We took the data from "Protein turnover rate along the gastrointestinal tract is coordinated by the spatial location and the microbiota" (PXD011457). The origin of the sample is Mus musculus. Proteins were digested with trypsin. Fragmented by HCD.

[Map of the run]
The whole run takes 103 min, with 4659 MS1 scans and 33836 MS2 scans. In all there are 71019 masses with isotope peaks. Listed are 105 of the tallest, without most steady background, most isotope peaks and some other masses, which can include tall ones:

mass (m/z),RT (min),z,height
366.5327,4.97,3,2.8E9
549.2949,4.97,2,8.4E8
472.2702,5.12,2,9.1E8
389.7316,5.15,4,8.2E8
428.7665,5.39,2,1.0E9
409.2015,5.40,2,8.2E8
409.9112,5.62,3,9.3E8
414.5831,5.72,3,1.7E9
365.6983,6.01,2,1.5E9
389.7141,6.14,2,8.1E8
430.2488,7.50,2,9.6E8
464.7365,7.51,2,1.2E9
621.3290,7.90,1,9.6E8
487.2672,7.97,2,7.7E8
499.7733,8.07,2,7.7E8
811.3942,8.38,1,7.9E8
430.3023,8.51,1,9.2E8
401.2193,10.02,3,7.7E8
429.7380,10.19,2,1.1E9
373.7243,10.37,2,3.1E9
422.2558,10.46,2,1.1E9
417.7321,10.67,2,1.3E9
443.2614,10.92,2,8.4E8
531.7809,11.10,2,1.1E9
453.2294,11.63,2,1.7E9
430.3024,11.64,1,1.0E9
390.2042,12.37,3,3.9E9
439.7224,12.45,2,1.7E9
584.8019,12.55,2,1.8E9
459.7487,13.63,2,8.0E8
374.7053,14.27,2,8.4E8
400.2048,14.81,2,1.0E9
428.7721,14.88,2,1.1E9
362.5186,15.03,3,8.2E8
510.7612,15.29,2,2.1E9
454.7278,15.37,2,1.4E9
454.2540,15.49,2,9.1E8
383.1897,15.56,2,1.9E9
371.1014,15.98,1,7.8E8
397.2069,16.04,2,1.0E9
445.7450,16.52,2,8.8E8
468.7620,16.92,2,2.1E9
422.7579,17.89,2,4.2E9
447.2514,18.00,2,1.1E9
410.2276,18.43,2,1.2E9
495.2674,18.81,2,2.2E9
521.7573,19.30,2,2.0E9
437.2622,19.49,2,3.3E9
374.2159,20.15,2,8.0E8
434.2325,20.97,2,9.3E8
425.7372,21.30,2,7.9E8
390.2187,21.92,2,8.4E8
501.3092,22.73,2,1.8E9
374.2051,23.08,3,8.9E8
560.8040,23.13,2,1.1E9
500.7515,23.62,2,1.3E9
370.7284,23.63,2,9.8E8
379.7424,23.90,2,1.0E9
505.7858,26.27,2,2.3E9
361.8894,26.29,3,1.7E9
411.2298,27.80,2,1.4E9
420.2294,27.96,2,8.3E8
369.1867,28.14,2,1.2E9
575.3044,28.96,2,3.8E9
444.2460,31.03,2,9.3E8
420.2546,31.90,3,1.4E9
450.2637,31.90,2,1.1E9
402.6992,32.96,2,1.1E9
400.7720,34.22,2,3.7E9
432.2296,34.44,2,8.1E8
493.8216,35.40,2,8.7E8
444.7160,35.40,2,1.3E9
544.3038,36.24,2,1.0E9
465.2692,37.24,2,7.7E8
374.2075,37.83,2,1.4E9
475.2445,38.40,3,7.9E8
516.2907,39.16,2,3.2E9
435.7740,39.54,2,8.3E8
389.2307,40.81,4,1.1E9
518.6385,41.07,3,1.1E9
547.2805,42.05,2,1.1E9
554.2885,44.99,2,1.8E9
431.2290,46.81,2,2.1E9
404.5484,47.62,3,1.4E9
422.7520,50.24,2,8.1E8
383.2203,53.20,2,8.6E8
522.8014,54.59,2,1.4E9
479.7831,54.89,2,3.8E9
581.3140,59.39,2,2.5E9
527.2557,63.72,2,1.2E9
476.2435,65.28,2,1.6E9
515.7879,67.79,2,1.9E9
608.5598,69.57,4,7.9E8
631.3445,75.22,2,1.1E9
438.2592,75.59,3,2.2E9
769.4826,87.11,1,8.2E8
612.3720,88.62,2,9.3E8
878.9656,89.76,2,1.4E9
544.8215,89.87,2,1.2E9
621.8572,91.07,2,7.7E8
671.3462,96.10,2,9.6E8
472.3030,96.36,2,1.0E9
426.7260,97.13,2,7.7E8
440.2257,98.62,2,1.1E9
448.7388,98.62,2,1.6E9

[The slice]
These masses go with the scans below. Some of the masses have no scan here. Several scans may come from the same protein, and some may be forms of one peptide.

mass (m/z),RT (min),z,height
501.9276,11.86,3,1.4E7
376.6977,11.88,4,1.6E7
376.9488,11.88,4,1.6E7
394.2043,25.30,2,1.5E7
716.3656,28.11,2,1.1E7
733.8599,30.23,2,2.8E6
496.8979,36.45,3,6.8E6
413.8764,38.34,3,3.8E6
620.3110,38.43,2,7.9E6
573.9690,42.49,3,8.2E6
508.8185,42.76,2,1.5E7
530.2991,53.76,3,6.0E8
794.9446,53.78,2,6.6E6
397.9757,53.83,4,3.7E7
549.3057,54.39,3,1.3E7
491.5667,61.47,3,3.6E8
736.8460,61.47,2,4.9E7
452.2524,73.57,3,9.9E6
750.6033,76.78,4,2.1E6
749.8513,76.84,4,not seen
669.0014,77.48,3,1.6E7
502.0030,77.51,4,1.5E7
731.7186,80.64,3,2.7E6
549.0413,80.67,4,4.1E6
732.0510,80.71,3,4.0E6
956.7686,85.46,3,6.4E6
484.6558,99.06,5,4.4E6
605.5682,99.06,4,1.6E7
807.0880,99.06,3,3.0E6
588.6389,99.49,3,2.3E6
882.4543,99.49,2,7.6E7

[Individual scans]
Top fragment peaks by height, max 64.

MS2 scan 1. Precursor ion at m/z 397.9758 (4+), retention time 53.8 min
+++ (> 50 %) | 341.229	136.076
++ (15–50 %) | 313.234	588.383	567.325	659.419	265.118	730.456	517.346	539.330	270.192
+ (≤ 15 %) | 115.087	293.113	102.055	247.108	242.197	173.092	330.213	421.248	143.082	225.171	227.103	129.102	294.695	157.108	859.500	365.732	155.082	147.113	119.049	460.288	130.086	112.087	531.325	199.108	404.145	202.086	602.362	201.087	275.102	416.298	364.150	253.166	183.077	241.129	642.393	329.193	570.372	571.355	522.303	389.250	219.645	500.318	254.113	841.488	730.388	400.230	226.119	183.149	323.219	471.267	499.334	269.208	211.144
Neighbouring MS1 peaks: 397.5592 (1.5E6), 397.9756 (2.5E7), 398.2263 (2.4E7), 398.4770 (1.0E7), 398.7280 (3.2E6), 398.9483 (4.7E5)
Potential peptides: {"RLAPEYEAAATRLK": 0.99}
From: Protein disulfide-isomerase A3 (Pdia3, P27773)
Peaks accounted for: 341.229 -> b3; 136.076 -> Imm-Y; 313.234 -> a3; 588.383 -> y5; 567.325 -> b5; 659.419 -> y6; 265.118 -> internal EY-CO; 730.456 -> y7; 517.346 -> y4; 539.330 -> a5; 270.192 -> b2; 115.087 -> internal AA-CO; 293.113 -> internal EY; 102.055 -> Imm-E; 242.197 -> a2; 173.092 -> internal AT; 330.213 -> y6++; 143.082 -> internal AA; 227.103 -> internal PE; 129.102 -> y1-H2O; 294.695 -> y5++; 859.500 -> y8; 365.732 -> y7++; 155.082 -> internal AT-H2O; 147.113 -> y1; 130.086 -> y1-NH3; 112.087 -> Imm-R-NH3; 199.108 -> internal PE-CO; 201.087 -> internal EA; 275.102 -> internal EY-H2O; 416.298 -> y3; 364.150 -> internal YEA; 253.166 -> b2-NH3; 183.077 -> internal EA-H2O; 642.393 -> y6-NH3; 329.193 -> internal ATR; 570.372 -> y5-H2O; 571.355 -> y5-NH3; 219.645 -> b4++; 500.318 -> y4-NH3; 841.488 -> y8-H2O; 730.388 -> b6; 400.230 -> internal AATR; 323.219 -> b3-H2O; 499.334 -> y4-H2O

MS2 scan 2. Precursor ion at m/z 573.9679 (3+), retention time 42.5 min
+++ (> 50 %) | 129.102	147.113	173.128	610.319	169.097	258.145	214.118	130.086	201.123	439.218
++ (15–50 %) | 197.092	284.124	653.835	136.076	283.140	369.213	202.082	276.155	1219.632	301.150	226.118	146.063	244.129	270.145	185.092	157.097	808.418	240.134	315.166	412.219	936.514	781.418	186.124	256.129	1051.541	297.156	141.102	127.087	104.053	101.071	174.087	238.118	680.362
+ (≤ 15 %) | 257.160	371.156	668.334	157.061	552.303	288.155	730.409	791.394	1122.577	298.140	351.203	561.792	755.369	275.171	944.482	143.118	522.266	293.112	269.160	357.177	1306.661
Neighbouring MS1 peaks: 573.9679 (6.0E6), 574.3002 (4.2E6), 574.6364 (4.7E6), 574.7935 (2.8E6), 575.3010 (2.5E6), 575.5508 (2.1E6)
Potential peptides: {"VNSLSPADKQQIYEK": 0.99}
From: Presequence protease, mitochondrial (Pitrm1, Q8K411)
Peaks accounted for: 129.102 -> y1-H2O; 147.113 -> y1; 173.128 -> internal SL-CO; 610.319 -> y10++; 169.097 -> internal PA; 258.145 -> y2-H2O; 214.118 -> b2; 130.086 -> y1-NH3; 201.123 -> internal SL; 439.218 -> y3; 197.092 -> b2-NH3; 284.124 -> b3-NH3; 653.835 -> y11++; 136.076 -> Imm-Y; 283.140 -> b3-H2O; 369.213 -> internal LSPA; 202.082 -> internal NS; 276.155 -> y2; 1219.632 -> y10; 301.150 -> b3; 244.129 -> internal DK; 270.145 -> internal SLS-H2O; 185.092 -> internal SP; 157.097 -> internal SP-CO; 808.418 -> y6; 315.166 -> internal NSL; 412.219 -> internal PADK; 936.514 -> y7; 186.124 -> a2; 256.129 -> internal SPA; 1051.541 -> y8; 297.156 -> internal NSL-H2O; 141.102 -> internal PA-CO; 101.071 -> Imm-Q; 174.087 -> internal NS-CO; 238.118 -> internal SPA-H2O; 680.362 -> y5; 257.160 -> internal KQ; 371.156 -> internal SPAD; 668.334 -> internal PADKQQ; 552.303 -> y4; 288.155 -> internal SLS; 791.394 -> y6-NH3; 1122.577 -> y9; 561.792 -> y9++; 293.112 -> internal YE; 1306.661 -> y11

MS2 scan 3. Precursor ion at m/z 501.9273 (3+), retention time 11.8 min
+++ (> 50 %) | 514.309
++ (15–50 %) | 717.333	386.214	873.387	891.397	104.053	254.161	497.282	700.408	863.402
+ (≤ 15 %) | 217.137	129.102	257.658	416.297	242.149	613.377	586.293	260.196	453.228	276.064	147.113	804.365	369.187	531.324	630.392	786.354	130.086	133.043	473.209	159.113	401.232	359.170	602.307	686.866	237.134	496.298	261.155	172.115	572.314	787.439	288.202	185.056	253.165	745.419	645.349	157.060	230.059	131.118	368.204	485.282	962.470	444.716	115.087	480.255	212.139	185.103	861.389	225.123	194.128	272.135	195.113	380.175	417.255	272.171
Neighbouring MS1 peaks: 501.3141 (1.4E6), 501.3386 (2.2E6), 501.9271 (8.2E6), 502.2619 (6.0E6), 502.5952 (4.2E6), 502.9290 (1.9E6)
Potential peptides: {"MLRSNDSSVPRNK": 0.99}
From: Sec1 family domain-containing protein 1 (Scfd1, Q8BRF7)
Peaks accounted for: 514.309 -> y4; 717.333 -> b6; 873.387 -> b8-H2O; 891.397 -> b8; 104.053 -> Imm-M; 254.161 -> internal PR; 497.282 -> y4-NH3; 700.408 -> y6; 863.402 -> a8; 217.137 -> a2; 129.102 -> y1-H2O; 257.658 -> y4++; 613.377 -> y5; 147.113 -> y1; 804.365 -> b7; 786.354 -> b7-H2O; 130.086 -> y1-NH3; 473.209 -> internal RSND; 401.232 -> b3; 359.170 -> b6++; 602.307 -> b5; 686.866 -> y12++; 496.298 -> y4-H2O; 261.155 -> y2; 787.439 -> y7; 368.204 -> internal PRN; 417.255 -> y3

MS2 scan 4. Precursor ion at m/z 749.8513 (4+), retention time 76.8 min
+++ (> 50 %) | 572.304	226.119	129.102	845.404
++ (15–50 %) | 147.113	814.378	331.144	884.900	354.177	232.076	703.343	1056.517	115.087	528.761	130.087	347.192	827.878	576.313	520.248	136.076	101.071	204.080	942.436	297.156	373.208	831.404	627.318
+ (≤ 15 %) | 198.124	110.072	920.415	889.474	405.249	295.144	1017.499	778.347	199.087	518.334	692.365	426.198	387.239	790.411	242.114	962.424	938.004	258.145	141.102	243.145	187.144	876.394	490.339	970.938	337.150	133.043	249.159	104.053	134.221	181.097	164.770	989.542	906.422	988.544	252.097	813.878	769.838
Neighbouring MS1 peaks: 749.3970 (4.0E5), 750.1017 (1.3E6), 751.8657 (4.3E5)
Potential peptides: {"KYLLNC[+57.0215]DNMRC[+57.0215]SVNATPQQMPQAEK": 0.99}
From: Presequence protease, mitochondrial (Pitrm1, Q8K411)
Peaks accounted for: 572.304 -> y5; 226.119 -> internal PQ; 129.102 -> y1-H2O; 147.113 -> y1; 814.378 -> y7-NH3; 884.900 -> b14++; 354.177 -> internal PQQ; 703.343 -> y6; 1056.517 -> y9; 528.761 -> y9++; 130.087 -> y1-NH3; 347.192 -> y3; 827.878 -> b13++; 520.248 -> y9-NH3++; 136.076 -> Imm-Y; 101.071 -> Imm-Q; 942.436 -> y8-NH3; 297.156 -> internal PQA; 831.404 -> y7; 198.124 -> internal PQ-CO; 920.415 -> b15++; 405.249 -> b3; 778.347 -> b12++; 518.334 -> b4; 426.198 -> internal PQAE; 387.239 -> b3-H2O; 962.424 -> b16-NH3++; 258.145 -> y2-H2O; 876.394 -> b14-NH3++; 490.339 -> a4; 970.938 -> b16++; 133.043 -> Imm-C(cam); 104.053 -> Imm-M; 769.838 -> b12-NH3++

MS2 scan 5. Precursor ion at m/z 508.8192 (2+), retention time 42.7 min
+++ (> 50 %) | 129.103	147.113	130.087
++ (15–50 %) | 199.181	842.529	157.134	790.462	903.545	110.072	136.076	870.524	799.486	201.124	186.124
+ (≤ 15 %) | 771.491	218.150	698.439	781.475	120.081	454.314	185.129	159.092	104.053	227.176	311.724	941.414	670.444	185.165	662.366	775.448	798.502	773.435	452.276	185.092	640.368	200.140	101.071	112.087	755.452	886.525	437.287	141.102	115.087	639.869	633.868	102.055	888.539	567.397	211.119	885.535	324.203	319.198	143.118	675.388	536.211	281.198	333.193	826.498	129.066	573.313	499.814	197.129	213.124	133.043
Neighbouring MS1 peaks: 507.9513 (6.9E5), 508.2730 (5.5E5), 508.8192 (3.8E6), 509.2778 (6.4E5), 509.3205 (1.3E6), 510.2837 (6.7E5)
Potential peptides: {"ILARLMTAK": 0.99}
From: Presequence protease, mitochondrial (Pitrm1, Q8K411)
Peaks accounted for: 129.103 -> y1-H2O; 147.113 -> y1; 130.087 -> y1-NH3; 199.181 -> a2; 842.529 -> a8; 157.134 -> internal LA-CO; 790.462 -> y7; 903.545 -> y8; 870.524 -> b8; 799.486 -> b7; 201.124 -> y2-NH3; 771.491 -> a7; 218.150 -> y2; 698.439 -> b6; 781.475 -> b7-H2O; 454.314 -> b4; 185.129 -> internal LA; 104.053 -> Imm-M; 227.176 -> b2; 670.444 -> a6; 773.435 -> y7-NH3; 452.276 -> y8++; 200.140 -> y2-H2O; 112.087 -> Imm-R-NH3; 886.525 -> y8-NH3; 437.287 -> b4-NH3; 567.397 -> b5; 885.535 -> y8-H2O; 319.198 -> y3; 499.814 -> precursor-H2O++

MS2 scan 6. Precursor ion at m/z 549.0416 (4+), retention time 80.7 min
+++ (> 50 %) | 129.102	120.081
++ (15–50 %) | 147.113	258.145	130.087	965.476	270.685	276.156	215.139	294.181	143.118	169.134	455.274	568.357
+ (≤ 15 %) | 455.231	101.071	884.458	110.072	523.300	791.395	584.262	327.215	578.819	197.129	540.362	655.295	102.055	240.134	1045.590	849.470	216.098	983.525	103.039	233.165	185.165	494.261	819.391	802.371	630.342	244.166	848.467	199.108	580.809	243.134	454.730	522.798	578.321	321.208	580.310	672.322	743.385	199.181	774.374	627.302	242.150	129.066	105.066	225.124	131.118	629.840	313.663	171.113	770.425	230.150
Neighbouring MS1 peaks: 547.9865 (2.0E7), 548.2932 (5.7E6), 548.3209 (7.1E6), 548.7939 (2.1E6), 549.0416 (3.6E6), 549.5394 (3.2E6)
Potential peptides: {"GIRQLTSQDTKPTC[+57.0215]LAEFK": 0.90}
From: Protein-tyrosine kinase 2-beta (Ptk2b, Q9QVP9)
Peaks accounted for: 129.102 -> y1-H2O; 120.081 -> Imm-F; 147.113 -> y1; 130.087 -> y1-NH3; 965.476 -> y8; 294.181 -> y2; 143.118 -> a2; 455.274 -> b4; 568.357 -> b5; 101.071 -> Imm-Q; 327.215 -> b3; 540.362 -> a5; 102.055 -> Imm-E; 494.261 -> y4; 171.113 -> b2

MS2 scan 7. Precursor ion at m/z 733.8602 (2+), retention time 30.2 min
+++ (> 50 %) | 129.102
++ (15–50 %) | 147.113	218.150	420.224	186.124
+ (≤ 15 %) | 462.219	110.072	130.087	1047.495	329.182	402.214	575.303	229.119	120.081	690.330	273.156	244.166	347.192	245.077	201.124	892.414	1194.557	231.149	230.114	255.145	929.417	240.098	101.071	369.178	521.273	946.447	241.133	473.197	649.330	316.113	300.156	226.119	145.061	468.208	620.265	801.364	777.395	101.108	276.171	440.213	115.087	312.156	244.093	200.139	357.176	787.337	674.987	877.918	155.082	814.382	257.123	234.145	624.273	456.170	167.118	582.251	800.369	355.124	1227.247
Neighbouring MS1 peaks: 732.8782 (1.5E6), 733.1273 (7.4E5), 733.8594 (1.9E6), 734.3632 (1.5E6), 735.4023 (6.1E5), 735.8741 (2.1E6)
Potential peptides: {"SGKFTQQDIDEAK": 0.99}
From: Presequence protease, mitochondrial (Pitrm1, Q8K411)
Peaks accounted for: 129.102 -> y1-H2O; 147.113 -> y1; 218.150 -> y2; 420.224 -> b4; 186.124 -> internal GK; 462.219 -> y4; 130.087 -> y1-NH3; 1047.495 -> y9; 329.182 -> y3-H2O; 402.214 -> b4-H2O; 575.303 -> y5; 229.119 -> internal DI; 120.081 -> Imm-F; 690.330 -> y6; 273.156 -> b3; 347.192 -> y3; 245.077 -> internal DE; 201.124 -> y2-NH3; 892.414 -> b8; 1194.557 -> y10; 230.114 -> internal TQ; 255.145 -> b3-H2O; 929.417 -> y8-NH3; 101.071 -> Imm-Q; 521.273 -> b5; 946.447 -> y8; 473.197 -> internal TQQD; 649.330 -> b6; 316.113 -> internal DEA; 145.061 -> b2; 801.364 -> y7-NH3; 777.395 -> b7; 101.108 -> Imm-K; 276.171 -> internal KF; 244.093 -> internal QD; 200.139 -> y2-H2O; 357.176 -> internal QDI; 257.123 -> internal QQ

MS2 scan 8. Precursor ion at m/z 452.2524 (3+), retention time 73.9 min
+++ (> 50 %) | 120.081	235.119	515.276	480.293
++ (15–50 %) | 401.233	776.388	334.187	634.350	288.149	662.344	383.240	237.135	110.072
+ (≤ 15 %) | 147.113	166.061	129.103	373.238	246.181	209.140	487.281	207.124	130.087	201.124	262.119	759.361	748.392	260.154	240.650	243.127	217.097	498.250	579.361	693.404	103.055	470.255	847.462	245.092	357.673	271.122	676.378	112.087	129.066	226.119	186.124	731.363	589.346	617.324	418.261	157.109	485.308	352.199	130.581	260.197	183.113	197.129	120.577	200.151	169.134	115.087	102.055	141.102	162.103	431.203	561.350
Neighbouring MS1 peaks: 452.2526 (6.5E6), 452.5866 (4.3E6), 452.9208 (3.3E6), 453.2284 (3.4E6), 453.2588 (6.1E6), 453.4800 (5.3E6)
Potential peptides: {"RMLNFNVPHVK": 0.99}
From: Sec1 family domain-containing protein 1 (Scfd1, Q8BRF7)
Peaks accounted for: 120.081 -> Imm-F; 235.119 -> internal PH; 515.276 -> b4; 480.293 -> y4; 401.233 -> b3; 776.388 -> b6; 334.187 -> internal VPH; 634.350 -> a5; 288.149 -> b2; 662.344 -> b5; 383.240 -> y3; 237.135 -> internal HV; 110.072 -> Imm-H; 147.113 -> y1; 129.103 -> y1-H2O; 373.238 -> a3; 246.181 -> y2; 209.140 -> internal HV-CO; 487.281 -> a4; 207.124 -> internal PH-CO; 130.087 -> y1-NH3; 262.119 -> internal NF; 759.361 -> b6-NH3; 748.392 -> a6; 260.154 -> a2; 240.650 -> y4++; 498.250 -> b4-NH3; 579.361 -> y5; 693.404 -> y6; 271.122 -> b2-NH3; 676.378 -> y6-NH3; 112.087 -> Imm-R-NH3; 197.129 -> internal VP; 169.134 -> internal VP-CO

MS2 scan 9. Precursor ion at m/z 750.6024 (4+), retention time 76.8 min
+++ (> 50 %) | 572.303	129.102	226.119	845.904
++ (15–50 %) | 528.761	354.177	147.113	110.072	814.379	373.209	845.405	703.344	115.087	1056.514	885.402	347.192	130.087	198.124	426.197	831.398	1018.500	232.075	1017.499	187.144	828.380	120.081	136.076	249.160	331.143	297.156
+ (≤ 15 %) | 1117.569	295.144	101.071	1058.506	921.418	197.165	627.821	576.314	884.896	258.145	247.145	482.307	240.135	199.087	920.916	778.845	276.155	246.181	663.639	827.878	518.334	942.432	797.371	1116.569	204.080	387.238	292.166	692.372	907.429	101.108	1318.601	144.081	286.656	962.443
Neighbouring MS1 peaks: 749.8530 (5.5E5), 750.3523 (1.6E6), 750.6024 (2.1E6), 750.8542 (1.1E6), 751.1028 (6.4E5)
Potential peptides: {"KYLLNC[+57.0215]DNMRC[+57.0215]SVNATPQQMPQAEK picked at isotope +3": 0.45, "KYLLNC[+57.0215]DNMRC[+57.0215]SVN[+0.9840]ATPQQMPQAEK picked at isotope +2": 0.25, "KYLLNC[+57.0215]DN[+0.9840]MRC[+57.0215]SVNATPQQMPQAEK picked at isotope +2": 0.25, "KYLLN[+0.9840]C[+57.0215]DNMRC[+57.0215]SVNATPQQMPQAEK picked at isotope +2": 0.05}
A deamidated peptide is hard to tell from a heavier isotope of the unmodified one.
From: Presequence protease, mitochondrial (Pitrm1, Q8K411)
Peaks accounted for (best match): 572.303 -> y5; 129.102 -> y1-H2O; 528.761 -> y9++; 354.177 -> internal PQQ; 147.113 -> y1; 814.379 -> y7-NH3; 703.344 -> y6; 1056.514 -> y9; 885.402 -> b14++ isotope; 347.192 -> y3; 130.087 -> y1-NH3; 426.197 -> internal PQAE; 831.398 -> y7; 828.380 -> b13++ isotope; 136.076 -> Imm-Y; 297.156 -> internal PQA; 101.071 -> Imm-Q; 884.896 -> b14++; 258.145 -> y2-H2O; 276.155 -> y2; 827.878 -> b13++; 518.334 -> b4; 942.432 -> y8-NH3; 387.238 -> b3-H2O; 292.166 -> b2; 907.429 -> b7; 101.108 -> a1; 286.656 -> y5++

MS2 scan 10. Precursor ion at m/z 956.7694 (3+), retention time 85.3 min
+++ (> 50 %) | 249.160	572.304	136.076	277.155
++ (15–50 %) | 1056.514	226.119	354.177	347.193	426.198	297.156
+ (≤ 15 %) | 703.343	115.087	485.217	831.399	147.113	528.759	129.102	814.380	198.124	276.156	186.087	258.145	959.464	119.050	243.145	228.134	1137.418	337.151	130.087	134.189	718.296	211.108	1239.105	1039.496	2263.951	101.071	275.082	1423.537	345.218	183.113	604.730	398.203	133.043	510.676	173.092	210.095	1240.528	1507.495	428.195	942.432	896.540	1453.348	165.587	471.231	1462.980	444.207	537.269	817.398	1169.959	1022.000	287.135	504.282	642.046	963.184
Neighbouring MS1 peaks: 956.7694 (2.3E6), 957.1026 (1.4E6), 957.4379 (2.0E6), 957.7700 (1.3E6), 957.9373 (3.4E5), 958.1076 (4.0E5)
Against scan 4, the neutral mass is about 128.09 Da lighter. Shared peaks include scan 4's y1, y3, y5, y6, y7, y9 and y9++. Shifted by that mass: that scan's b3 to 277.155 (b2 here).
Potential peptides: {"YLLNC[+57.0215]DNMRC[+57.0215]SVNATPQQMPQAEK": 0.90}
From: Presequence protease, mitochondrial (Pitrm1, Q8K411)
Peaks accounted for: 249.160 -> a2; 572.304 -> y5; 136.076 -> Imm-Y; 277.155 -> b2; 1056.514 -> y9; 226.119 -> internal PQ; 354.177 -> internal PQQ; 347.193 -> y3; 426.198 -> internal PQAE; 297.156 -> internal PQA; 703.343 -> y6; 485.217 -> internal PQQM; 831.399 -> y7; 147.113 -> y1; 528.759 -> y9++; 129.102 -> y1-H2O; 814.380 -> y7-NH3; 198.124 -> internal PQ-CO; 276.156 -> y2; 186.087 -> internal NA; 258.145 -> y2-H2O; 959.464 -> y8; 228.134 -> internal LN; 130.087 -> y1-NH3; 1039.496 -> y9-NH3; 101.071 -> Imm-Q; 275.082 -> internal NC[+57.0215]; 398.203 -> internal ATPQ; 133.043 -> Imm-C(cam); 173.092 -> internal AT; 428.195 -> internal MPQA; 942.432 -> y8-NH3; 165.587 -> y3-NH3++; 471.231 -> y8-H2O++; 287.135 -> internal NAT; 504.282 -> b4

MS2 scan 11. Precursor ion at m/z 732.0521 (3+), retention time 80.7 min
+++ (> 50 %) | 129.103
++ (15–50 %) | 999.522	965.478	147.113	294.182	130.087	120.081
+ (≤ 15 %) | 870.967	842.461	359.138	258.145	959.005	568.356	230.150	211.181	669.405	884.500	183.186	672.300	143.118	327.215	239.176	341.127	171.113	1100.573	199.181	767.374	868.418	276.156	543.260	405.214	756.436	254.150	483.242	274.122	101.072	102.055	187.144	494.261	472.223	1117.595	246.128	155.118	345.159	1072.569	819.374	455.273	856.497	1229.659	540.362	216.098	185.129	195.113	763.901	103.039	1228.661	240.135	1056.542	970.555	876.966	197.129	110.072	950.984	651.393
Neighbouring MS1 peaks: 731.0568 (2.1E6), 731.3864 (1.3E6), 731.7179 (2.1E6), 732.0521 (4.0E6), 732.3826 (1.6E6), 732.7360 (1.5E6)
Potential peptides: {"GIRQLTSQDTKPTC[+57.0215]LAEFK picked at isotope +1": 0.99}
From: Protein-tyrosine kinase 2-beta (Ptk2b, Q9QVP9)
Peaks accounted for: 129.103 -> y1-H2O; 999.522 -> b9; 965.478 -> y8; 147.113 -> y1; 294.182 -> y2; 130.087 -> y1-NH3; 120.081 -> Imm-F; 359.138 -> internal PTC[+57.0215]; 568.356 -> b5; 230.150 -> internal TK; 669.405 -> b6; 884.500 -> b8; 672.300 -> internal PTC[+57.0215]LAE; 143.118 -> a2; 327.215 -> b3; 341.127 -> internal PTC[+57.0215]-H2O; 171.113 -> b2; 1100.573 -> b10; 767.374 -> y6; 868.418 -> y7; 543.260 -> internal PTC[+57.0215]LA; 405.214 -> y3-H2O; 756.436 -> b7; 483.242 -> y8++; 274.122 -> internal C[+57.0215]L; 101.072 -> Imm-Q; 102.055 -> Imm-E; 494.261 -> y4; 472.223 -> internal PTC[+57.0215]L; 246.128 -> internal C[+57.0215]L-CO; 345.159 -> internal C[+57.0215]LA; 1072.569 -> a10; 455.273 -> b4; 856.497 -> a8; 1229.659 -> b11 isotope; 540.362 -> a5; 216.098 -> internal SQ; 185.129 -> internal LA; 1228.661 -> b11; 876.966 -> b16-H2O++; 651.393 -> b6-H2O

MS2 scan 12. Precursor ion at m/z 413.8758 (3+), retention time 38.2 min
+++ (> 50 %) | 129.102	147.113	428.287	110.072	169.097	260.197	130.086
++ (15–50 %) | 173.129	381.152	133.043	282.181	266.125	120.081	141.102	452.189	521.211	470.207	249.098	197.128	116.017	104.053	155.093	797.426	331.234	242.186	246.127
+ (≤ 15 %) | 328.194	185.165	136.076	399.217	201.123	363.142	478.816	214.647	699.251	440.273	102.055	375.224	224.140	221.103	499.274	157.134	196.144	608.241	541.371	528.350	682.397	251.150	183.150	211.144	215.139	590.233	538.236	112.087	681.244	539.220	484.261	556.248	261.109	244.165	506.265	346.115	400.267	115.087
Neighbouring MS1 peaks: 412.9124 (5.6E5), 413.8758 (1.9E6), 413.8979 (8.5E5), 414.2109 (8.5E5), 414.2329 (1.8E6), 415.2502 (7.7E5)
Potential peptides: {"HQDASC[+57.0215]LPALK": 0.99}
From: Presequence protease, mitochondrial (Pitrm1, Q8K411)
Peaks accounted for: 129.102 -> y1-H2O; 147.113 -> y1; 428.287 -> y4; 110.072 -> Imm-H; 169.097 -> internal PA; 260.197 -> y2; 130.086 -> y1-NH3; 381.152 -> b3; 133.043 -> Imm-C(cam); 282.181 -> internal LPA; 266.125 -> b2; 141.102 -> internal PA-CO; 452.189 -> b4; 521.211 -> b5-H2O; 249.098 -> b2-NH3; 331.234 -> y3; 242.186 -> y2-H2O; 363.142 -> b3-H2O; 214.647 -> y4++; 699.251 -> b6; 541.371 -> y5; 183.150 -> internal LP-CO; 211.144 -> internal LP; 681.244 -> b6-H2O; 539.220 -> b5; 261.109 -> b5-H2O++

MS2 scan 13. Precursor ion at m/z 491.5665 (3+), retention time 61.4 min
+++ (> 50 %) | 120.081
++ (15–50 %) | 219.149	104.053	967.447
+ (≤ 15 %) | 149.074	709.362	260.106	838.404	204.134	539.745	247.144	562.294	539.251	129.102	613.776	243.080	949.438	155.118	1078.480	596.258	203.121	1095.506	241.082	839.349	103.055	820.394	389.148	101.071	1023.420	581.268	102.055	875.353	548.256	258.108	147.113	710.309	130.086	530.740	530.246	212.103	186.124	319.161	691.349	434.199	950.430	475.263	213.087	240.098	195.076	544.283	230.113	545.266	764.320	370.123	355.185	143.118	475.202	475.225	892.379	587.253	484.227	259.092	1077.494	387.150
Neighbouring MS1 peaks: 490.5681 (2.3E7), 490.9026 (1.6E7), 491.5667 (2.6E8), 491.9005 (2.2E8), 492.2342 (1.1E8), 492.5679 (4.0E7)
Potential peptides: {"FVMQEEFSRDGK": 0.99}
From: Protein disulfide-isomerase A3 (Pdia3, P27773)
Peaks accounted for: 120.081 -> Imm-F; 219.149 -> a2; 104.053 -> Imm-M; 967.447 -> y8; 709.362 -> y6; 260.106 -> internal MQ; 838.404 -> y7; 204.134 -> y2; 539.745 -> y9-NH3++; 247.144 -> b2; 562.294 -> y5; 539.251 -> y9-H2O++; 129.102 -> y1-H2O; 613.776 -> y10++; 949.438 -> y8-H2O; 1078.480 -> y9-NH3; 1095.506 -> y9; 241.082 -> internal EE-H2O; 820.394 -> y7-H2O; 389.148 -> internal MQE; 101.071 -> Imm-Q; 102.055 -> Imm-E; 548.256 -> y9++; 258.108 -> internal QE; 147.113 -> y1; 130.086 -> y1-NH3; 186.124 -> y2-H2O; 319.161 -> y3; 691.349 -> y6-H2O; 475.263 -> y4; 240.098 -> internal QE-H2O; 544.283 -> y5-H2O; 230.113 -> internal QE-CO; 545.266 -> y5-NH3; 355.185 -> y6++; 475.225 -> y8-H2O++; 484.227 -> y8++; 259.092 -> internal EE; 1077.494 -> y9-H2O; 387.150 -> internal QEE

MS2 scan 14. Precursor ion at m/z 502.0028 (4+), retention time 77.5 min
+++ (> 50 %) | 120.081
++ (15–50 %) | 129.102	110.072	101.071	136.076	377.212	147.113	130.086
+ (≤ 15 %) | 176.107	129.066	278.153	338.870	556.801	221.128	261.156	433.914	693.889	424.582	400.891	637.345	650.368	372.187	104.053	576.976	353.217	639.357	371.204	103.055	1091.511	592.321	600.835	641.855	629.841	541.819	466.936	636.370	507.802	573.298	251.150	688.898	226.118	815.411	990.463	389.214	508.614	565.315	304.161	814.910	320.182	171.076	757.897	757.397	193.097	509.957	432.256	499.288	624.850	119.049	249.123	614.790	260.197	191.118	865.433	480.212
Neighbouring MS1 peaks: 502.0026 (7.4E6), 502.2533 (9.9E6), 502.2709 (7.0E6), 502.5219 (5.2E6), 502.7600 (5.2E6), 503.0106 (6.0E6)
Potential peptides: {"GAFTDNERIFSQHLQNK": 0.99}
From: Presequence protease, mitochondrial (Pitrm1, Q8K411)
Peaks accounted for: 120.081 -> Imm-F; 129.102 -> y1-H2O; 110.072 -> Imm-H; 101.071 -> a2; 147.113 -> y1; 130.086 -> y1-NH3; 129.066 -> b2; 221.128 -> internal FT-CO; 261.156 -> y2; 372.187 -> y3-NH3; 639.357 -> y5; 371.204 -> y3-H2O; 251.150 -> internal HL; 815.411 -> y13++ isotope; 389.214 -> y3; 814.910 -> y13++; 320.182 -> y5++; 757.897 -> y12++ isotope; 757.397 -> y12++; 249.123 -> internal FT; 865.433 -> y14++

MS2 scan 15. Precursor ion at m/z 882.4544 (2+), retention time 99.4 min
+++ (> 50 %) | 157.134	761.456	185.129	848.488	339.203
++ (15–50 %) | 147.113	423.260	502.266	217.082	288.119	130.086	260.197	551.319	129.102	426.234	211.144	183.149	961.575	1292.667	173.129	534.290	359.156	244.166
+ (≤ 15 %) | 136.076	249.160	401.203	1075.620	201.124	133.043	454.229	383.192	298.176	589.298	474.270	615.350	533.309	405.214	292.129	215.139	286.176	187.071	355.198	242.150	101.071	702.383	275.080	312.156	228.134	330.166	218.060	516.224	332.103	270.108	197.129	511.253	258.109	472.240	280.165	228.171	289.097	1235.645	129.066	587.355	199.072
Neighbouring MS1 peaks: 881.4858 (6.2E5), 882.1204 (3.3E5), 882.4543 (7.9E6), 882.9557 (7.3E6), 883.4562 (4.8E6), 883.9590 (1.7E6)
Potential peptides: {"ALTDAGC[+57.0215]NLSPLQYIK": 0.99}
From: Sec1 family domain-containing protein 1 (Scfd1, Q8BRF7)
Peaks accounted for: 157.134 -> a2; 761.456 -> y6; 185.129 -> b2; 848.488 -> y7; 339.203 -> internal PLQ; 147.113 -> y1; 423.260 -> y3; 502.266 -> internal PLQY; 217.082 -> internal TD; 288.119 -> internal TDA; 130.086 -> y1-NH3; 260.197 -> y2; 551.319 -> y4; 129.102 -> y1-H2O; 426.234 -> internal SPLQ; 211.144 -> internal PL; 183.149 -> internal PL-CO; 961.575 -> y8; 1292.667 -> y11; 173.129 -> internal LS-CO; 534.290 -> y4-NH3; 136.076 -> Imm-Y; 401.203 -> b4; 1075.620 -> y9; 201.124 -> internal LS; 133.043 -> Imm-C(cam); 454.229 -> b5-H2O; 383.192 -> b4-H2O; 298.176 -> internal LSP; 615.350 -> internal PLQYI; 533.309 -> y4-H2O; 405.214 -> internal LQY; 292.129 -> internal QY; 215.139 -> internal LT; 286.176 -> b3; 187.071 -> internal DA; 242.150 -> internal LQ; 101.071 -> Imm-Q; 275.080 -> internal C[+57.0215]N; 312.156 -> internal LTD-H2O; 228.134 -> internal NL; 330.166 -> internal LTD; 218.060 -> internal GC[+57.0215]; 332.103 -> internal GC[+57.0215]N; 270.108 -> internal TDA-H2O; 197.129 -> internal LT-H2O; 511.253 -> b6-H2O; 472.240 -> b5; 280.165 -> internal LSP-H2O; 289.097 -> internal AGC[+57.0215]; 1235.645 -> y10; 129.066 -> internal AG; 199.072 -> internal TD-H2O

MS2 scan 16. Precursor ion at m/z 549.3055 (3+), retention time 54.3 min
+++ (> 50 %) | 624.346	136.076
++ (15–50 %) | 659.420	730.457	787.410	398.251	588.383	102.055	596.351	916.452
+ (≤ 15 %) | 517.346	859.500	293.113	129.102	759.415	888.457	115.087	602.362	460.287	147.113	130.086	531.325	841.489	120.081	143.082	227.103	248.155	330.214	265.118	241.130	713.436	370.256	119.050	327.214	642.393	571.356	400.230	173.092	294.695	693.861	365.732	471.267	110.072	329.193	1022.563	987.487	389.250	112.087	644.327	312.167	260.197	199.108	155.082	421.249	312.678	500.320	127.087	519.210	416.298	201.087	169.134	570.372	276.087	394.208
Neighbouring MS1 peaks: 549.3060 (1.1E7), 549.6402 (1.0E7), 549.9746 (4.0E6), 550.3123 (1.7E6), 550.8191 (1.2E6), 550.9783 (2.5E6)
Relative to scan 1, the neutral mass is about 57.02 Da heavier. Recurring here: that scan's y4, y5, y5++, y6, y6++, y7, y7++ and y8. Shifted by that mass, divided by the ion's charge: that scan's b2 to 327.214, b3 to 398.251, b4++ to 248.155, b5 to 624.346, b6 to 787.410.
Potential peptides: {"[+57.0215]-RLAPEYEAAATRLK": 0.70, "something unlisted": 0.30}
From: Protein disulfide-isomerase A3 (Pdia3, P27773), if the peptide is right
Peaks accounted for: 624.346 -> b5; 136.076 -> Imm-Y; 659.420 -> y6; 730.457 -> y7; 787.410 -> b6; 398.251 -> b3; 588.383 -> y5; 102.055 -> Imm-E; 596.351 -> a5; 916.452 -> b7; 517.346 -> y4; 859.500 -> y8; 293.113 -> internal EY; 129.102 -> y1-H2O; 759.415 -> a6; 888.457 -> a7; 115.087 -> internal AA-CO; 147.113 -> y1; 130.086 -> y1-NH3; 841.489 -> y8-H2O; 143.082 -> internal AA; 227.103 -> internal PE; 248.155 -> b4++; 330.214 -> y6++; 265.118 -> internal EY-CO; 713.436 -> y7-NH3; 370.256 -> a3; 327.214 -> b2; 642.393 -> y6-NH3; 571.356 -> y5-NH3; 400.230 -> internal AATR; 173.092 -> internal AT; 294.695 -> y5++; 693.861 -> b12++; 365.732 -> y7++; 329.193 -> internal ATR; 1022.563 -> y9; 987.487 -> b8; 112.087 -> Imm-R-NH3; 260.197 -> y2; 199.108 -> internal PE-CO; 155.082 -> internal AT-H2O; 421.249 -> y8-H2O++; 312.678 -> b5++; 500.320 -> y4-NH3; 519.210 -> internal PEYE; 416.298 -> y3; 201.087 -> internal EA; 570.372 -> y5-H2O; 394.208 -> b6++

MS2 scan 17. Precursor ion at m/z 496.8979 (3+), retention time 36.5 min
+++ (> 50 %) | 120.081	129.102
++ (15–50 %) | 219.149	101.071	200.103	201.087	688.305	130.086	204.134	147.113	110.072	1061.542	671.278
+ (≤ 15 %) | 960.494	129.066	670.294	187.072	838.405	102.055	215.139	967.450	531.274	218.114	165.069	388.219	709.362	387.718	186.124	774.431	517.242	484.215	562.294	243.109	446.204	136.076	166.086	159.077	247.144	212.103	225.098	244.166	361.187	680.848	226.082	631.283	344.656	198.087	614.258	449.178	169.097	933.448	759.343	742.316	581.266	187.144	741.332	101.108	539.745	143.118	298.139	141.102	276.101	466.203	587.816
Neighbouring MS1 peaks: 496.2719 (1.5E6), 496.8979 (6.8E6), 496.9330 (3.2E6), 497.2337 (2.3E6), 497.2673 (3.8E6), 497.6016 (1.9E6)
Compared with scan 13, the neutral mass is about 15.99 Da heavier. Recurring here: that scan's b2, y1, y2, y5, y6, y7 and y8.
Potential peptides: {"FVM[+15.9949]QEEFSRDGK": 0.99}
From: Protein disulfide-isomerase A3 (Pdia3, P27773)
Peaks accounted for: 120.081 -> Imm-F; 129.102 -> y1-H2O; 219.149 -> a2; 101.071 -> Imm-Q; 130.086 -> y1-NH3; 204.134 -> y2; 147.113 -> y1; 838.405 -> y7; 102.055 -> Imm-E; 967.450 -> y8; 709.362 -> y6; 562.294 -> y5; 247.144 -> b2; 101.108 -> Imm-K; 539.745 -> y9-NH3++
Another precursor seems to contribute: KGEITGEVRMPSGK (3+), giving 186.124 -> b2; 388.219 -> y4; 774.431 -> y7; 960.494 -> y9; 1061.542 -> y10

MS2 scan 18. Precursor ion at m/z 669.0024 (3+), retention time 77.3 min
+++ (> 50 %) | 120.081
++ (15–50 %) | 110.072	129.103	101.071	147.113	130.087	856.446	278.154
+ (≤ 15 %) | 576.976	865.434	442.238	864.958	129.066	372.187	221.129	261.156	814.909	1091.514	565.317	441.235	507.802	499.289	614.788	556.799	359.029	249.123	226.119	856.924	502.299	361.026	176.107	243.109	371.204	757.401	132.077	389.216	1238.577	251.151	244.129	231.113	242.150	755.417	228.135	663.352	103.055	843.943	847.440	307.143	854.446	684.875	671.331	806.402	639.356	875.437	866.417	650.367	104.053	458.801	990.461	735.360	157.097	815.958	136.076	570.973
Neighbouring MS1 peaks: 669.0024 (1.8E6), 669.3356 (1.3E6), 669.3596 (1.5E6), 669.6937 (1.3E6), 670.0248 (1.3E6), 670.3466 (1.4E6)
Same neutral mass as scan 14, at another charge and at about the same time. Recurring here: that scan's b2, y1, y2, y3, y5, y12++, y13++ and y14++.
Potential peptides: {"GAFTDNERIFSQHLQNK": 0.99}
From: Presequence protease, mitochondrial (Pitrm1, Q8K411)
Peaks accounted for: 120.081 -> Imm-F; 110.072 -> Imm-H; 129.103 -> y1-H2O; 101.071 -> a2; 147.113 -> y1; 130.087 -> y1-NH3; 865.434 -> y14++; 129.066 -> b2; 372.187 -> y3-NH3; 221.129 -> internal FT-CO; 261.156 -> y2; 814.909 -> y13++; 249.123 -> internal FT; 856.924 -> y14-NH3++; 502.299 -> y4; 243.109 -> internal QN; 371.204 -> y3-H2O; 757.401 -> y12++; 389.216 -> y3; 1238.577 -> b11; 251.151 -> internal HL; 244.129 -> y2-NH3; 231.113 -> internal FT-H2O; 242.150 -> internal LQ; 854.446 -> y7; 806.402 -> y13-NH3++; 639.356 -> y5

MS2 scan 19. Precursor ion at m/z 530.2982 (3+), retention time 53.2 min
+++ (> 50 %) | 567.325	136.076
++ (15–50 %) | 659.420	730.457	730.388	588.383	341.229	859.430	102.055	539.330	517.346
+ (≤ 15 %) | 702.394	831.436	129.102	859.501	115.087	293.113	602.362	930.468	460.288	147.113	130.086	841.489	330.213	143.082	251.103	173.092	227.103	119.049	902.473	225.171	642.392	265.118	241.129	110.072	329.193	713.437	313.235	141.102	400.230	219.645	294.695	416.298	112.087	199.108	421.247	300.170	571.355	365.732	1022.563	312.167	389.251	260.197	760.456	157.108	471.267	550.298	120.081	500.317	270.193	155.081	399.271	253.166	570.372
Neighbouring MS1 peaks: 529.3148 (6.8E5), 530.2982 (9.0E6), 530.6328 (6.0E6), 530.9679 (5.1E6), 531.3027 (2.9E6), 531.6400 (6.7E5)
The same neutral mass as scan 1, in a different charge state. The peaks in common include scan 1's y4, y5, y5++, y6, y6++, y7, y7++ and y8.
Potential peptides: {"RLAPEYEAAATRLK": 0.99}
From: Protein disulfide-isomerase A3 (Pdia3, P27773)
Peaks accounted for: 567.325 -> b5; 136.076 -> Imm-Y; 659.420 -> y6; 730.457 -> y7; 730.388 -> b6; 588.383 -> y5; 341.229 -> b3; 859.430 -> b7; 102.055 -> Imm-E; 539.330 -> a5; 517.346 -> y4; 702.394 -> a6; 831.436 -> a7; 129.102 -> y1-H2O; 859.501 -> y8; 115.087 -> internal AA-CO; 293.113 -> internal EY; 930.468 -> b8; 147.113 -> y1; 130.086 -> y1-NH3; 841.489 -> y8-H2O; 330.213 -> y6++; 143.082 -> internal AA; 173.092 -> internal AT; 227.103 -> internal PE; 902.473 -> a8; 642.392 -> y6-NH3; 265.118 -> internal EY-CO; 329.193 -> internal ATR; 713.437 -> y7-NH3; 313.235 -> a3; 400.230 -> internal AATR; 219.645 -> b4++; 294.695 -> y5++; 416.298 -> y3; 112.087 -> Imm-R-NH3; 199.108 -> internal PE-CO; 421.247 -> y8-H2O++; 571.355 -> y5-NH3; 365.732 -> y7++; 1022.563 -> y9; 260.197 -> y2; 550.298 -> b5-NH3; 500.317 -> y4-NH3; 270.193 -> b2; 155.081 -> internal AT-H2O; 399.271 -> y3-NH3; 253.166 -> b2-NH3; 570.372 -> y5-H2O

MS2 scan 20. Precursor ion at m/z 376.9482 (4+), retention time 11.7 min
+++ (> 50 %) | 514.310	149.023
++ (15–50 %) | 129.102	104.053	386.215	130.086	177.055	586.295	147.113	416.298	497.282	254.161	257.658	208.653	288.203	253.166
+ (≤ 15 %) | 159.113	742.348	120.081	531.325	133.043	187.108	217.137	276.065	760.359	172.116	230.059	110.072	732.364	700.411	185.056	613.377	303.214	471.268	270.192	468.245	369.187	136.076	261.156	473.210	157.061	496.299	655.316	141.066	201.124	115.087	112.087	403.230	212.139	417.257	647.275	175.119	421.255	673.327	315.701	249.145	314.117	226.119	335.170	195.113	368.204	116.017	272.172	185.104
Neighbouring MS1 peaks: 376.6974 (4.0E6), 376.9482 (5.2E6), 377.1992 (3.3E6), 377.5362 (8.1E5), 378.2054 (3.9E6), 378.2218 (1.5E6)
Potential peptides: {"MLRSNDSSVPRNK picked at isotope +1": 0.99}
From: Sec1 family domain-containing protein 1 (Scfd1, Q8BRF7)
Peaks accounted for: 514.310 -> y4; 129.102 -> y1-H2O; 104.053 -> Imm-M; 130.086 -> y1-NH3; 147.113 -> y1; 497.282 -> y4-NH3; 257.658 -> y4++; 217.137 -> a2; 700.411 -> y6; 613.377 -> y5; 471.268 -> internal LRSN; 261.156 -> y2; 473.210 -> internal RSND; 496.299 -> y4-H2O; 112.087 -> Imm-R-NH3; 417.257 -> y3; 249.145 -> y4-NH3++; 368.204 -> internal PRN

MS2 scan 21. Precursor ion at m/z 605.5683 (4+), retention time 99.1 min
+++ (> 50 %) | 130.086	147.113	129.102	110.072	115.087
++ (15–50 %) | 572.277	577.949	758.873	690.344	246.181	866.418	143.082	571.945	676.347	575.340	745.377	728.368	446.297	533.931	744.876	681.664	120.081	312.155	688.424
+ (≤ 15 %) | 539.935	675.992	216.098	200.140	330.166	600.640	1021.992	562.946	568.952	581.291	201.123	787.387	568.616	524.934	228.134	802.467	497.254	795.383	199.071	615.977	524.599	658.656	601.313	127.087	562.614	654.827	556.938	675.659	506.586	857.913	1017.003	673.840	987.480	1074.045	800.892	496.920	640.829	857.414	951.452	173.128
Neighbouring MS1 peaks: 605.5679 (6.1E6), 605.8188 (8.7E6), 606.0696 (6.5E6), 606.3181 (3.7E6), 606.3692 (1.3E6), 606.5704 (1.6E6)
Potential peptides: {"AASNLRDNYRFAHTNIESLVK": 0.99}
From: Protein disulfide-isomerase A3 (Pdia3, P27773)
Peaks accounted for: 130.086 -> y1-NH3; 147.113 -> y1; 129.102 -> y1-H2O; 110.072 -> Imm-H; 115.087 -> a2; 577.949 -> b15+++; 758.873 -> b13++; 690.344 -> b12++; 246.181 -> y2; 866.418 -> b15++; 143.082 -> b2; 575.340 -> y5; 728.368 -> b7; 446.297 -> y4; 120.081 -> Imm-F; 312.155 -> internal IES-H2O; 688.424 -> y6; 539.935 -> b14+++; 216.098 -> internal TN; 200.140 -> internal NL-CO; 330.166 -> internal IES; 1021.992 -> b18-H2O++; 581.291 -> b10++; 201.123 -> internal SL; 228.134 -> internal NL; 802.467 -> y7; 658.656 -> b17+++; 601.313 -> precursor-NH3++++; 654.827 -> b11++; 857.913 -> b15-NH3++; 987.480 -> b17++; 800.892 -> b14-NH3++; 857.414 -> b15-H2O++; 173.128 -> internal SL-CO

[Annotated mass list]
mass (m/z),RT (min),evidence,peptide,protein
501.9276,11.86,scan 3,MLRSNDSSVPRNK,Scfd1
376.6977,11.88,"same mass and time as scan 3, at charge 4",MLRSNDSSVPRNK,Scfd1
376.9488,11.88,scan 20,MLRSNDSSVPRNK picked at isotope +1,Scfd1
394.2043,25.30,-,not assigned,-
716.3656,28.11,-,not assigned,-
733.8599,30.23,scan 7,SGKFTQQDIDEAK,Pitrm1
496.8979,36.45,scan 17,FVM[+15.9949]QEEFSRDGK,Pdia3
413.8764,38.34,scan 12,HQDASC[+57.0215]LPALK,Pitrm1
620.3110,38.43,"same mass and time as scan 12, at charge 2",HQDASC[+57.0215]LPALK,Pitrm1
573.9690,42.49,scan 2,VNSLSPADKQQIYEK,Pitrm1
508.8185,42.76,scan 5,ILARLMTAK,Pitrm1
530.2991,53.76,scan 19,RLAPEYEAAATRLK,Pdia3
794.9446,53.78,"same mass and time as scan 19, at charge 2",RLAPEYEAAATRLK,Pdia3
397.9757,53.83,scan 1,RLAPEYEAAATRLK,Pdia3
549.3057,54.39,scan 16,[+57.0215]-RLAPEYEAAATRLK (uncertain),"Pdia3, if the peptide is right"
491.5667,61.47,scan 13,FVMQEEFSRDGK,Pdia3
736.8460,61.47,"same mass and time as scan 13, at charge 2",FVMQEEFSRDGK,Pdia3
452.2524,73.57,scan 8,RMLNFNVPHVK,Scfd1
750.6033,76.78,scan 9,KYLLNC[+57.0215]DNMRC[+57.0215]SVNATPQQMPQAEK picked at isotope +3 (uncertain),Pitrm1
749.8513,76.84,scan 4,KYLLNC[+57.0215]DNMRC[+57.0215]SVNATPQQMPQAEK,Pitrm1
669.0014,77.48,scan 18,GAFTDNERIFSQHLQNK,Pitrm1
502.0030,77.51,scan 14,GAFTDNERIFSQHLQNK,Pitrm1
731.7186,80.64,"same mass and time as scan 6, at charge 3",GIRQLTSQDTKPTC[+57.0215]LAEFK,Ptk2b
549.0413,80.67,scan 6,GIRQLTSQDTKPTC[+57.0215]LAEFK,Ptk2b
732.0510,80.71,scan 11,GIRQLTSQDTKPTC[+57.0215]LAEFK picked at isotope +1,Ptk2b
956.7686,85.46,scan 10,YLLNC[+57.0215]DNMRC[+57.0215]SVNATPQQMPQAEK,Pitrm1
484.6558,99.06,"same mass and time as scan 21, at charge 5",AASNLRDNYRFAHTNIESLVK,Pdia3
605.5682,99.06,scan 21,AASNLRDNYRFAHTNIESLVK,Pdia3
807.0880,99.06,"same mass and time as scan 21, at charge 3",AASNLRDNYRFAHTNIESLVK,Pdia3
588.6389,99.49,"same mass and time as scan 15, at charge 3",ALTDAGC[+57.0215]NLSPLQYIK,Scfd1
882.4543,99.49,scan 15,ALTDAGC[+57.0215]NLSPLQYIK,Scfd1

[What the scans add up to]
- Scans 1, 13, 17, 19 and 21: 3 peptides of Protein disulfide-isomerase A3 (Pdia3, P27773). These scans cover residues 62-75, 174-194 and 336-347 of its 505 residues. Scan 16 may belong here too.
- Scans 2, 4, 5, 7, 9, 10, 12, 14 and 18: 7 peptides of Presequence protease, mitochondrial (Pitrm1, Q8K411). These scans cover residues 208-224, 526-540, 551-561, 770-794, 884-892 and 943-955 of its 1036 residues.
- Scans 3, 8, 15 and 20: 3 peptides of Sec1 family domain-containing protein 1 (Scfd1, Q8BRF7). These scans cover residues 22-32, 476-491 and 570-582 of its 639 residues.